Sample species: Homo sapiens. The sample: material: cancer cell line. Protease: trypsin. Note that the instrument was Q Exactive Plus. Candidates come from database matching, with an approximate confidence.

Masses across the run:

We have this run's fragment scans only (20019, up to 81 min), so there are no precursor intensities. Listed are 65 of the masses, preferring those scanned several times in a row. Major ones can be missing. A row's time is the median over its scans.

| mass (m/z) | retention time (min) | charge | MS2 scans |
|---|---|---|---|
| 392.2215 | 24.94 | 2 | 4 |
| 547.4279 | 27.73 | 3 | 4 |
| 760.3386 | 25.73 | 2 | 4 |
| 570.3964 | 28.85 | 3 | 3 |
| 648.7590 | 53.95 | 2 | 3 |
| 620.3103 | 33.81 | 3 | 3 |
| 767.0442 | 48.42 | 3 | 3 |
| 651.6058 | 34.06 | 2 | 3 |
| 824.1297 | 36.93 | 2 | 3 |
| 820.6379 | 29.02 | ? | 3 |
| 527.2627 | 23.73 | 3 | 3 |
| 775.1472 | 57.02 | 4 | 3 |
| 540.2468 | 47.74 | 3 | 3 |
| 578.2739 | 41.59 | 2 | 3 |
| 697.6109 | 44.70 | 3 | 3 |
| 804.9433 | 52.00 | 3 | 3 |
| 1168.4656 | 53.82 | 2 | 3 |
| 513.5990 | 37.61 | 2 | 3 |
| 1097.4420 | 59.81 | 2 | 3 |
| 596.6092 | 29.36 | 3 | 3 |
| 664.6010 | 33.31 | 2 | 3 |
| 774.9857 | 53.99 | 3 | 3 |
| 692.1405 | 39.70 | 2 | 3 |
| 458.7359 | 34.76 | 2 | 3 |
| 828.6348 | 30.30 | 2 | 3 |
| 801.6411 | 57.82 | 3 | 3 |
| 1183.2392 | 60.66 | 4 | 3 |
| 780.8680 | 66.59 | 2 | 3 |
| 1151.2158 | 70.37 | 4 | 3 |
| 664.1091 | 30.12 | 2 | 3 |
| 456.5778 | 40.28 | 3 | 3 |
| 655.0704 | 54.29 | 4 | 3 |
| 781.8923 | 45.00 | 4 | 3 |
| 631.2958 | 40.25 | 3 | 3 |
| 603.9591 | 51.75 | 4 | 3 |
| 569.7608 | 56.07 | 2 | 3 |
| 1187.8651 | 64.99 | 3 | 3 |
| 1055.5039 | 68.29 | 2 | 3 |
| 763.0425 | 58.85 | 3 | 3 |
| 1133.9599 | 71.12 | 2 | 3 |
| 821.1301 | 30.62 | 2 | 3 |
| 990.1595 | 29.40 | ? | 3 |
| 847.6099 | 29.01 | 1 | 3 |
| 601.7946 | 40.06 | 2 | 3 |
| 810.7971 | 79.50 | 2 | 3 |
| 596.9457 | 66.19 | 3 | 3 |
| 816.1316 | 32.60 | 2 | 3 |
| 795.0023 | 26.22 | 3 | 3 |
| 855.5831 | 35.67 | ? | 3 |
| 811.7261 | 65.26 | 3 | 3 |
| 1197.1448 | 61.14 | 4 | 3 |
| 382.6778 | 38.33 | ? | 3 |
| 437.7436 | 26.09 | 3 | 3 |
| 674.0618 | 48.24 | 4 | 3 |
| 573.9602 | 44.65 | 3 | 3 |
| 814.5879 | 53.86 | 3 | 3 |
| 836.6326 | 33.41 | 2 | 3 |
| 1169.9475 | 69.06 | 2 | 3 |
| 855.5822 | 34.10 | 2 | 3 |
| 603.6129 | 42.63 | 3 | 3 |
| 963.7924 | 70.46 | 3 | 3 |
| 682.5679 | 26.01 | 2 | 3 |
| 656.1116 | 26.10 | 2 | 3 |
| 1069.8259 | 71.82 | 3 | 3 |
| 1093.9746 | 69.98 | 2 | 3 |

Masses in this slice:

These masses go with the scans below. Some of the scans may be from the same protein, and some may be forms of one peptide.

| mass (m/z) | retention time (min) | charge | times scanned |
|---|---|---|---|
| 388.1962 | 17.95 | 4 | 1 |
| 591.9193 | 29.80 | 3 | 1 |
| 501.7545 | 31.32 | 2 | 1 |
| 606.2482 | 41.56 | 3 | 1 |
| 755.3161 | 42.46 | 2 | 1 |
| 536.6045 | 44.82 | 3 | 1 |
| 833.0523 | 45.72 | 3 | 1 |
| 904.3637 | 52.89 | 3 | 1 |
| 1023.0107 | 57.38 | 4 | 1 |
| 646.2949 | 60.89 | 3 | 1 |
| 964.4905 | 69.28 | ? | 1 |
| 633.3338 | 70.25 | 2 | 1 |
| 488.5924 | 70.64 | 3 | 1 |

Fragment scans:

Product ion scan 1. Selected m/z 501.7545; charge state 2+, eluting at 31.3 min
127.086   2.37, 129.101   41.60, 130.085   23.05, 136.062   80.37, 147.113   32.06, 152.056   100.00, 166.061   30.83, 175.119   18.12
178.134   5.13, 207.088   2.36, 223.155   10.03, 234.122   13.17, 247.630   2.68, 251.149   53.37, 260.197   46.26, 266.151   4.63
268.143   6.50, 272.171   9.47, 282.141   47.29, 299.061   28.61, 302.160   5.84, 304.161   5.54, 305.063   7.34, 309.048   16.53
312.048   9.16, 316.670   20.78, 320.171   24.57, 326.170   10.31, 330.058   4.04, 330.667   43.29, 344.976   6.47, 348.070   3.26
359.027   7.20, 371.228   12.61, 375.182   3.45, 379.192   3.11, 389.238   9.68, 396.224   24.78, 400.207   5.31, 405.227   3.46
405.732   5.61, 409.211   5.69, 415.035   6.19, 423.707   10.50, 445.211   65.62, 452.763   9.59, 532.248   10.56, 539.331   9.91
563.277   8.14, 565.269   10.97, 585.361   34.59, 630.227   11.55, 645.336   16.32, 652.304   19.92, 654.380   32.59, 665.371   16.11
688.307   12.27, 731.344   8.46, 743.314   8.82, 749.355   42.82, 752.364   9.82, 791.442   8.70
Fragment annotation:
- y1 +K, 147.113
- y2 +L, 260.197
- y3 +E, 389.238
- y5 +PV, 585.361
- y6 +S[+79.9663], 752.364
- y7^2 +H, 445.211
- b2 +IH, 251.149
- b6, 743.314
- y1-H2O, 129.101
- y1-NH3, 130.085
- y3-H2O, 371.228
- y6-H3PO4, 654.380
- y7-H3PO4, 791.442
- y7-H3PO4^2, 396.224
- b3-H3PO4, 320.171
- b6-H3PO4, 645.336
- a2, 223.155
- precursor-H3PO4^2, 452.763
- int. PVE, 326.170
Sequence: IHS[+79.9663]PVELK
Reliability: secure
Other candidates: none
Source protein: Nuclear factor interleukin-3-regulated protein (NFIL3, Q16649)

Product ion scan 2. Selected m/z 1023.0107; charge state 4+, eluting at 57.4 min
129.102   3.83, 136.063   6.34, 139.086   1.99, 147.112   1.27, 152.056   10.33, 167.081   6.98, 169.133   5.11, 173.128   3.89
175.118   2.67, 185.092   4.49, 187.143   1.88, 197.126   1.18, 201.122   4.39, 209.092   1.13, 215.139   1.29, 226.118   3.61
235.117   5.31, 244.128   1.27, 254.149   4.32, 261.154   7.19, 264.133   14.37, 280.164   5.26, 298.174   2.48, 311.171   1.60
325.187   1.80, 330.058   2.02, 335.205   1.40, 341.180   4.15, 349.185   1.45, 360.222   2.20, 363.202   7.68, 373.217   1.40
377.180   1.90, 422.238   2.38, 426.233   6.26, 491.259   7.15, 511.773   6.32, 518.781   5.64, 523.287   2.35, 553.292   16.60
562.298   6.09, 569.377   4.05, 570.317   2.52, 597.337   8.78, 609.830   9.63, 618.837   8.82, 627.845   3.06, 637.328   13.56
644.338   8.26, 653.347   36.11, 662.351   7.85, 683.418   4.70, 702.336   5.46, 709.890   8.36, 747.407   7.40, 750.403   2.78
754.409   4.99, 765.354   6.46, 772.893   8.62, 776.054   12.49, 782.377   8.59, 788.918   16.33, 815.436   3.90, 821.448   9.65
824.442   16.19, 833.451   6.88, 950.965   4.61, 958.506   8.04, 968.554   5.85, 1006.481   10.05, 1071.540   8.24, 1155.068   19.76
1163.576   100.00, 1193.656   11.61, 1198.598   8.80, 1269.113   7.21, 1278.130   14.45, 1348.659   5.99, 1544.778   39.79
Fragment annotation:
- y1 +K, 147.112
- y2 +N, 261.154
- y3 +V, 360.222
- y4 +Y, 523.287
- y5 +N, 637.328
- y7 +AI, 821.448
- y8 +H, 958.506
- y11 +EFN, 1348.659
- y13 +PV, 1544.778
- y13^2, 772.893
- y16^2 +NNQ, 950.965
- y18^2 +LQ, 1071.540
- y20^2 +PS, 1163.576
- y20^3, 776.054
- y23^2 +GTA, 1278.130
- y1-H2O, 129.102
- y2-NH3, 244.128
- y17-NH3^2, 1006.481
- y20-NH3^2, 1155.068
- y23-H2O^2, 1269.113
- b2-H3PO4, 167.081
- b3-H3PO4, 264.133
- b4-H3PO4, 363.202
- b5-H3PO4, 491.259
- b10-H3PO4^2, 511.773
- b11-H3PO4^2, 562.298
- b12-H3PO4^2, 618.837
- b13-H3PO4^2, 662.351
- b13-H2O^2, 702.336
- b15-H3PO4^2, 747.407
- b17-H3PO4^2, 833.451
- int. PV-CO, 169.133
- int. VT-CO, 173.128
- int. PS, 185.092
- int. TI-CO, 187.143
- int. PV, 197.126
- int. VT, 201.122
- int. TI, 215.139
- int. QP, 226.118
- int. PH, 235.117
- int. TPV-H2O, 280.164
- int. TPV, 298.174
- int. PVQ, 325.187
- int. NYV, 377.180
- int. PPVQ, 422.238
- int. PSLQ, 426.233
Sequence: S[+79.9663]PPVQPHTPVTISLGTAPSLQNNQPVEFNHAINYVNK
Reliability: uncertain
Other candidates: SPPVQPHT[+79.9663]PVTISLGTAPSLQNNQPVEFNHAINYVNK, uncertain
Localization is not certain.
Source protein: Paired amphipathic helix protein Sin3a (SIN3A, Q96ST3)

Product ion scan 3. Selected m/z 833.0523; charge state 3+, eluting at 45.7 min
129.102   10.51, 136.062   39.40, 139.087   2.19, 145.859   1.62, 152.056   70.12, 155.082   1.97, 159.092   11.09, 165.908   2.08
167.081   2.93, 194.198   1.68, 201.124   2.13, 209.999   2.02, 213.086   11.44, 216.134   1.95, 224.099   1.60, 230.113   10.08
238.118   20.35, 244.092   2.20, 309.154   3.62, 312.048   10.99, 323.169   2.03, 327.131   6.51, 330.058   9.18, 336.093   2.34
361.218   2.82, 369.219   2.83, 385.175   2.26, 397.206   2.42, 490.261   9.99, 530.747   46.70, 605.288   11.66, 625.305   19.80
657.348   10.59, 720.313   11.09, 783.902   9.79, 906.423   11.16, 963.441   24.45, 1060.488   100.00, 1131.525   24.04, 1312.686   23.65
Fragment annotation:
- y3 +VSR, 361.218
- y4 +E, 490.261
- y5 +D, 605.288
- y6 +D, 720.313
- y9 +GSV, 963.441
- y10 +P, 1060.488
- y10^2, 530.747
- y11 +A, 1131.525
- b2 +SK, 216.134
- int. PG, 155.082
- int. SI, 201.124
- int. PD, 213.086
- int. NPD, 327.131
- int. PDLA, 397.206
Sequence: SKSISSS[+79.9663]NPDLAVAPGSVDDEVSR
Reliability: outside chance
Other candidates: SKS[+79.9663]ISSSNPDLAVAPGSVDDEVSR, outside chance; SKSIS[+79.9663]SSNPDLAVAPGSVDDEVSR, outside chance; SKSISS[+79.9663]SNPDLAVAPGSVDDEVSR, outside chance
Localization is not certain.
Source protein: Dedicator of cytokinesis protein 6 (DOCK6, Q96HP0)

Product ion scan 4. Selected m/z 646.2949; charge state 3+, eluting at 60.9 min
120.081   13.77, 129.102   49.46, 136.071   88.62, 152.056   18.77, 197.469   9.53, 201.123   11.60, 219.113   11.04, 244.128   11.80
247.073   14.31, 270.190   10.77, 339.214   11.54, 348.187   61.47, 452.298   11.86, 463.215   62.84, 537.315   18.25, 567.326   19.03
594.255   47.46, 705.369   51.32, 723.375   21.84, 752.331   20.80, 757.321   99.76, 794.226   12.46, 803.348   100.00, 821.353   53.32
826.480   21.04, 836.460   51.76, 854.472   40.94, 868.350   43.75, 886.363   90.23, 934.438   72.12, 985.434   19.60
Fragment annotation:
- y3 +SNK, 348.187
- y4 +D, 463.215
- y5 +M, 594.255
- y6 +Y, 757.321
- y7 +E, 886.363
- y8 +V, 985.434
- b2 +RL, 270.190
- b6, 752.331
- y1-H2O, 129.102
- y2-NH3, 244.128
- y7-H2O, 868.350
- b3-H3PO4, 339.214
- b4-H3PO4, 452.298
- b5-H3PO4, 567.326
- b7-H2O, 821.353
- b8-H3PO4, 854.472
- b8-H2O, 934.438
- int. SL, 201.123
- int. MD, 247.073
Sequence: RLS[+79.9663]LDSSLVEYMDSNK
Reliability: secure
Other candidates: none
Source protein: Nck-associated protein 5 (NCKAP5, O14513)

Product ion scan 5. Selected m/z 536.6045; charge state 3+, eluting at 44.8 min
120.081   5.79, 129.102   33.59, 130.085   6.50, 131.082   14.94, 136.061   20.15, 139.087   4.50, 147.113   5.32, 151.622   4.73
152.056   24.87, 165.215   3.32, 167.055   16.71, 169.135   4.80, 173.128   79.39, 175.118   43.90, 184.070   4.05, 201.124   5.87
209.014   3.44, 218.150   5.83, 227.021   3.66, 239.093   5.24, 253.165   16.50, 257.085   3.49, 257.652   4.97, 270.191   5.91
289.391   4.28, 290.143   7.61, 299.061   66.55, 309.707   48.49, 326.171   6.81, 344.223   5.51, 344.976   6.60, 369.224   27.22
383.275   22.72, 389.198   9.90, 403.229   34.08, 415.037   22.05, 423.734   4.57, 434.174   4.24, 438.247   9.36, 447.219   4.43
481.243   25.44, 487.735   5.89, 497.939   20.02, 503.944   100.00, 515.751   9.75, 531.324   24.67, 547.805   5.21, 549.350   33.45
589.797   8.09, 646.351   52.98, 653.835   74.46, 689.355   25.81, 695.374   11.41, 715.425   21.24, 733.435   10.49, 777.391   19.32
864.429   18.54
Fragment annotation:
- y1 +R, 175.118
- y2 +D, 290.143
- y3 +I, 403.229
- y4 +K, 531.324
- y5 +D, 646.351
- y6 +M, 777.391
- y6^2, 389.198
- y7 +S, 864.429
- y8^2 +P, 481.243
- b2 +LR, 270.191
- b3 +L, 383.275
- y4-NH3^2, 257.652
- y9-H3PO4^2, 515.751
- b2-NH3, 253.165
- b5-H3PO4, 549.350
- b7-H3PO4, 733.435
- precursor-H3PO4^3, 503.944
Sequence: LRLPS[+79.9663]PSMDKIDR
Reliability: secure
Other candidates: none
Source protein: E3 ubiquitin-protein ligase TRIM36 (TRIM36, Q9NQ86)

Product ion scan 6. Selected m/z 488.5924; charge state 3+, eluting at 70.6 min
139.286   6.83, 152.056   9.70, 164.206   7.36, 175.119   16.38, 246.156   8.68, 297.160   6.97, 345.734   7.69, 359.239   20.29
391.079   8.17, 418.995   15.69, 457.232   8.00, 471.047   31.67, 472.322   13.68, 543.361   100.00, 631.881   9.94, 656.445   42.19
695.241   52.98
Fragment annotation:
- y1 +R, 175.119
- y2 +A, 246.156
- y3 +L, 359.239
- y4 +L, 472.322
- y5 +A, 543.361
- y6 +L, 656.445
- b6, 695.241
Sequence: T[+79.9663]PSSQNLLALLAR
Reliability: uncertain
Other candidates: TPS[+79.9663]SQNLLALLAR, outside chance; TPSS[+79.9663]QNLLALLAR, outside chance
Localization is not certain.
Source protein: Serine/threonine-protein kinase ULK1 (ULK1, O75385)

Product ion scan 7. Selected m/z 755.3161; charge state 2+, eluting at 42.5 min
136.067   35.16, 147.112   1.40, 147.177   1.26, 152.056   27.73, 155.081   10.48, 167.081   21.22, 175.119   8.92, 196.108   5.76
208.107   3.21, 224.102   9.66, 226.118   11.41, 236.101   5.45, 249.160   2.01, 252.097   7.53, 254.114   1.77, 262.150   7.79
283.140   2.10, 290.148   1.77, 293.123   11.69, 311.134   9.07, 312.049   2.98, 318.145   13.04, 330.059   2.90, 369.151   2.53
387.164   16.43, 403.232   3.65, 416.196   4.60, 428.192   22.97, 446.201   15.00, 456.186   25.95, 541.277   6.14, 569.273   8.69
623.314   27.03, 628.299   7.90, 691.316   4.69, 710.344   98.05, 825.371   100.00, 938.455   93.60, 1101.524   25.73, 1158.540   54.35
Fragment annotation:
- y1 +R, 175.119
- y2 +S, 262.150
- y5 +PTY, 623.314
- y6 +S, 710.344
- y7 +D, 825.371
- y8 +I, 938.455
- y9 +Y, 1101.524
- y10 +G, 1158.540
- y11^2 +P, 628.299
- b3-H3PO4, 254.114
- b4-H3PO4, 311.134
- int. PG, 155.081
- int. PGY, 318.145
Sequence: SS[+79.9663]PGYIDSPTYSR
Reliability: uncertain
Other candidates: S[+79.9663]SPGYIDSPTYSR, uncertain
Localization is not certain.
Source protein: Actin-binding LIM protein 3 (ABLIM3, O94929)

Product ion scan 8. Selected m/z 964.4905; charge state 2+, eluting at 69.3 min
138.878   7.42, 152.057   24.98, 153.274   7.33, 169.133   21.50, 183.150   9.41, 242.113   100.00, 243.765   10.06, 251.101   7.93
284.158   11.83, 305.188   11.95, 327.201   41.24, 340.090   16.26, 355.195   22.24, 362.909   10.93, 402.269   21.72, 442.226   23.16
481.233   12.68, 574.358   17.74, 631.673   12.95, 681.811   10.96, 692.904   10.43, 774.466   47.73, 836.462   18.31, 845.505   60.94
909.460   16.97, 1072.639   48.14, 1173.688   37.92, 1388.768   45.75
Fragment annotation:
- y4, 402.269
- y6 +TA, 574.358
- y8 +SL, 774.466
- y9 +A, 845.505
- y11 +NL, 1072.639
- y12 +T, 1173.688
- y15 +GSA, 1388.768
- b3 +SAT[+79.9663], 340.090
- y18-H3PO4^2, 836.462
- b3-H3PO4, 242.113
- b4-H3PO4, 355.195
- b5-H3PO4, 442.226
- int. AALA, 327.201
Sequence: SAT[+79.9663]LSGSATNLASLTAALAK
Reliability: favoured
Other candidates: S[+79.9663]ATLSGSATNLASLTAALAK, outside chance
Localization is not certain.
Source protein: Kinesin-like protein KIF13B (KIF13B, Q9NQT8)

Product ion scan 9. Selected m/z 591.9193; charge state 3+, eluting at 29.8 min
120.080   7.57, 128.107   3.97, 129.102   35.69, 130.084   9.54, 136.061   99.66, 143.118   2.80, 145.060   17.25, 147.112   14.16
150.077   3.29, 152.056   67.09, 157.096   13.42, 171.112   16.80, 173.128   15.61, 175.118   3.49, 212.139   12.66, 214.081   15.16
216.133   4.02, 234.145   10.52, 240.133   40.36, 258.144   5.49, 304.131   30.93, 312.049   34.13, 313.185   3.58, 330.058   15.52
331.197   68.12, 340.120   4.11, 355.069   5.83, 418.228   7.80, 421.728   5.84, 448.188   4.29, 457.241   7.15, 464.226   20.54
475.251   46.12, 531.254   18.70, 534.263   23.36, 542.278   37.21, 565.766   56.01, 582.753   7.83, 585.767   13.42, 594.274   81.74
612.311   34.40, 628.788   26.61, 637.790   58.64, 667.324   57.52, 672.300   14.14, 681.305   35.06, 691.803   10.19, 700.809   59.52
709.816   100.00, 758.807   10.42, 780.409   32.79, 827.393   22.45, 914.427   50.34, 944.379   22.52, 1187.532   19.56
Fragment annotation:
- y1 +K, 147.112
- y2 +S, 234.145
- y3 +P, 331.197
- y4 +S, 418.228
- y5 +G, 475.251
- y6 +H, 612.311
- y8 +SQ, 827.393
- y9 +S, 914.427
- y10^2 +F, 531.254
- y15^2, 758.807
- b2 +GS, 145.060
- b3 +L, 258.144
- y1-H2O, 129.102
- y1-NH3, 130.084
- y2-H2O, 216.133
- y3-H2O, 313.185
- y3-H2O^2, 157.096
- y5-H2O, 457.241
- y11-H3PO4^2, 565.766
- y12-H3PO4, 1187.532
- y12-H3PO4^2, 594.274
- y13-H3PO4^2, 637.790
- y14-H3PO4^2, 681.305
- y15-H3PO4^2, 709.816
- b3-H2O, 240.133
- int. LG-CO, 143.118
- int. LG, 171.112
- Imm-F, 120.080
Sequence: GSLGSSGS[+79.9663]FSSQHGSPSK
Reliability: secure
Other candidates: none
Source protein: Nck-associated protein 5 (NCKAP5, O14513)

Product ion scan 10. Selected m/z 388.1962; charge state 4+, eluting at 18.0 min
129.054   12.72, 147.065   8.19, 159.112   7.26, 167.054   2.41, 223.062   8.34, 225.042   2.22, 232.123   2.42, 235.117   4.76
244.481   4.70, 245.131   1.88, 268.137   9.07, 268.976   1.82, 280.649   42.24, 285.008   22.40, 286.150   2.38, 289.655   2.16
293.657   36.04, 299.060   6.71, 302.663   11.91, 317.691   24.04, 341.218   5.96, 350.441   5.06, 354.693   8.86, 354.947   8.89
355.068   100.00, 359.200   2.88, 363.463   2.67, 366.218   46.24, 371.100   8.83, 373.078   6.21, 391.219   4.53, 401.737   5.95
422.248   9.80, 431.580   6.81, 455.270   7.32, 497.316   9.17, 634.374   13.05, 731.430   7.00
Fragment annotation:
- y3 +PPK, 341.218
- y4 +R, 497.316
- y5 +H, 634.374
- y5^2, 317.691
- y6 +P, 731.430
- y6^2, 366.218
- y6^3, 244.481
- y7^2 +A, 401.737
- b2 +ER, 286.150
- b2-H2O, 268.137
- int. PHR, 391.219
Sequence: ERPTS[+79.9663]PAPHRPPK
Reliability: probable
Other candidates: ERPT[+79.9663]SPAPHRPPK, outside chance
Localization is not certain.
Source protein: NAD-dependent protein deacylase sirtuin-6 (SIRT6, Q8N6T7)

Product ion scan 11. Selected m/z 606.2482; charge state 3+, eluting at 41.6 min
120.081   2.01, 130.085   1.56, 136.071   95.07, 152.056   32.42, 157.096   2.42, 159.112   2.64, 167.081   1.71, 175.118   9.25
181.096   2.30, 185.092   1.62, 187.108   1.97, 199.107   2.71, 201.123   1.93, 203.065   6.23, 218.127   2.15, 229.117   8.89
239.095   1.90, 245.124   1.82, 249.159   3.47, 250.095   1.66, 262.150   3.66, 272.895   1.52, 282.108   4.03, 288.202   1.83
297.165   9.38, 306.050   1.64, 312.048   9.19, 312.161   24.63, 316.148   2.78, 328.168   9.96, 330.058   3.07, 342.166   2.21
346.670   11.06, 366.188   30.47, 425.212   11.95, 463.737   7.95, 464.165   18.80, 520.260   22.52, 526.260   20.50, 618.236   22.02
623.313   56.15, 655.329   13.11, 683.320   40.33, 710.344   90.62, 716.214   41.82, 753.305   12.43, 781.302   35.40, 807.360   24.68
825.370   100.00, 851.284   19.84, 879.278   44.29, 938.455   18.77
Fragment annotation:
- y1 +R, 175.118
- y2 +S, 262.150
- y3 +Y, 425.212
- y4 +T, 526.260
- y5 +P, 623.313
- y5^2, 312.161
- y6 +S, 710.344
- y7 +D, 825.370
- y8 +I, 938.455
- b6, 716.214
- b7 +Y, 879.278
- y2-NH3, 245.124
- y6-H2O^2, 346.670
- y7-H2O, 807.360
- b3-H3PO4, 297.165
- b4-H3PO4, 464.165
- b6-H3PO4, 618.236
- b7-H3PO4, 781.302
- a7, 851.284
- int. SP-CO, 157.096
- int. SP-H2O, 167.081
- int. PT-H2O, 181.096
- int. SP, 185.092
- int. PT, 199.107
- int. ID-CO, 201.123
- int. DS, 203.065
- int. ID, 229.117
- int. IDS, 316.148
Sequence: RAS[+79.9663]S[+79.9663]PGYIDSPTYSR
Reliability: secure
Other candidates: none
Source protein: Actin-binding LIM protein 3 (ABLIM3, O94929)

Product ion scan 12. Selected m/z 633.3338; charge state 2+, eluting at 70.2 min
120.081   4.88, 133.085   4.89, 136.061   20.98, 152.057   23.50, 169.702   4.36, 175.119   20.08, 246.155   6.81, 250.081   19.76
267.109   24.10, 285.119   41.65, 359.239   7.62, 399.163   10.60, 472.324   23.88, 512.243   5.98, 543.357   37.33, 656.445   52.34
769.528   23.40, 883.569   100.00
Fragment annotation:
- y1 +R, 175.119
- y2 +A, 246.155
- y3 +L, 359.239
- y4 +L, 472.324
- y5 +A, 543.357
- y6 +L, 656.445
- y7 +L, 769.528
- y8 +N, 883.569
- b3-H3PO4, 285.119
- b4-H3PO4, 399.163
- b5-H3PO4, 512.243
Sequence: SS[+79.9663]QNLLALLAR
Reliability: uncertain
Other candidates: S[+79.9663]SQNLLALLAR, outside chance
Localization is not certain.
Source protein: Serine/threonine-protein kinase ULK1 (ULK1, O75385)

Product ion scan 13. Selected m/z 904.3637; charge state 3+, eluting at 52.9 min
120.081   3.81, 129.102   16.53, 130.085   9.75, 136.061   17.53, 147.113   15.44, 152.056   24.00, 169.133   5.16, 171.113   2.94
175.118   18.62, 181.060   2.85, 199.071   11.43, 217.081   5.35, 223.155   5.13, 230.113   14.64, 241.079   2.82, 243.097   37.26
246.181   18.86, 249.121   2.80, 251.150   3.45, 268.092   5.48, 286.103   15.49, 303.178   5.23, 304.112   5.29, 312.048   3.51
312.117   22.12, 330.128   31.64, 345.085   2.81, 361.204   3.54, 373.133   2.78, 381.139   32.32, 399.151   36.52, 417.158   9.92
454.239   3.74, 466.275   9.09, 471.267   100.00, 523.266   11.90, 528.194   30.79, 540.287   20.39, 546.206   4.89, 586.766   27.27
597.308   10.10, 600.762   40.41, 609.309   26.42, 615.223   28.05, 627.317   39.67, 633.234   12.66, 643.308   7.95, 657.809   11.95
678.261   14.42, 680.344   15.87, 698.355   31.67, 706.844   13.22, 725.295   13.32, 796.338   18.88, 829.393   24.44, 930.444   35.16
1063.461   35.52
Fragment annotation: no assignments
Sequence: no confident match

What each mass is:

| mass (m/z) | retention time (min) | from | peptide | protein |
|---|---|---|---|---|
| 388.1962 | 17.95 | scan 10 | ERPTS[+79.9663]PAPHRPPK (site uncertain) | SIRT6 |
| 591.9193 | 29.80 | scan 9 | GSLGSSGS[+79.9663]FSSQHGSPSK | NCKAP5 |
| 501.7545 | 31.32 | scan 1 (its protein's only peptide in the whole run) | IHS[+79.9663]PVELK | NFIL3 (rests on one peptide) |
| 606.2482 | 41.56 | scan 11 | RAS[+79.9663]S[+79.9663]PGYIDSPTYSR | ABLIM3 |
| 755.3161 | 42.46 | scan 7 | SS[+79.9663]PGYIDSPTYSR (site uncertain) | ABLIM3 |
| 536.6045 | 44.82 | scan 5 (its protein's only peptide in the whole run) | LRLPS[+79.9663]PSMDKIDR | TRIM36 (rests on one peptide) |
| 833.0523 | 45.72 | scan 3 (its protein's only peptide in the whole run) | SKSISSS[+79.9663]NPDLAVAPGSVDDEVSR (site uncertain) | DOCK6 (rests on one peptide) |
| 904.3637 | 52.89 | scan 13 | no label | - |
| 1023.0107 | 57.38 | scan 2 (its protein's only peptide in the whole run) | S[+79.9663]PPVQPHTPVTISLGTAPSLQNNQPVEFNHAINYVNK (site uncertain) | SIN3A (rests on one peptide) |
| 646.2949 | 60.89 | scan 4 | RLS[+79.9663]LDSSLVEYMDSNK | NCKAP5 |
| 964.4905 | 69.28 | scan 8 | SAT[+79.9663]LSGSATNLASLTAALAK (site uncertain) | KIF13B |
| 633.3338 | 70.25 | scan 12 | SS[+79.9663]QNLLALLAR (site uncertain) | ULK1 |
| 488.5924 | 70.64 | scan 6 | T[+79.9663]PSSQNLLALLAR (site uncertain) | ULK1 |

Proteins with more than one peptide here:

- Scans 4 and 9: 2 peptides of Nck-associated protein 5 (NCKAP5, O14513). These scans cover residues 15-30 and 1350-1367 of its 1909 residues.
- Scans 6 and 12: 2 peptides of Serine/threonine-protein kinase ULK1 (ULK1, O75385). These scans cover residues 636-648 of its 1050 residues.
- Scans 7 and 11: 2 peptides of Actin-binding LIM protein 3 (ABLIM3, O94929). These scans cover residues 370-384 of its 683 residues.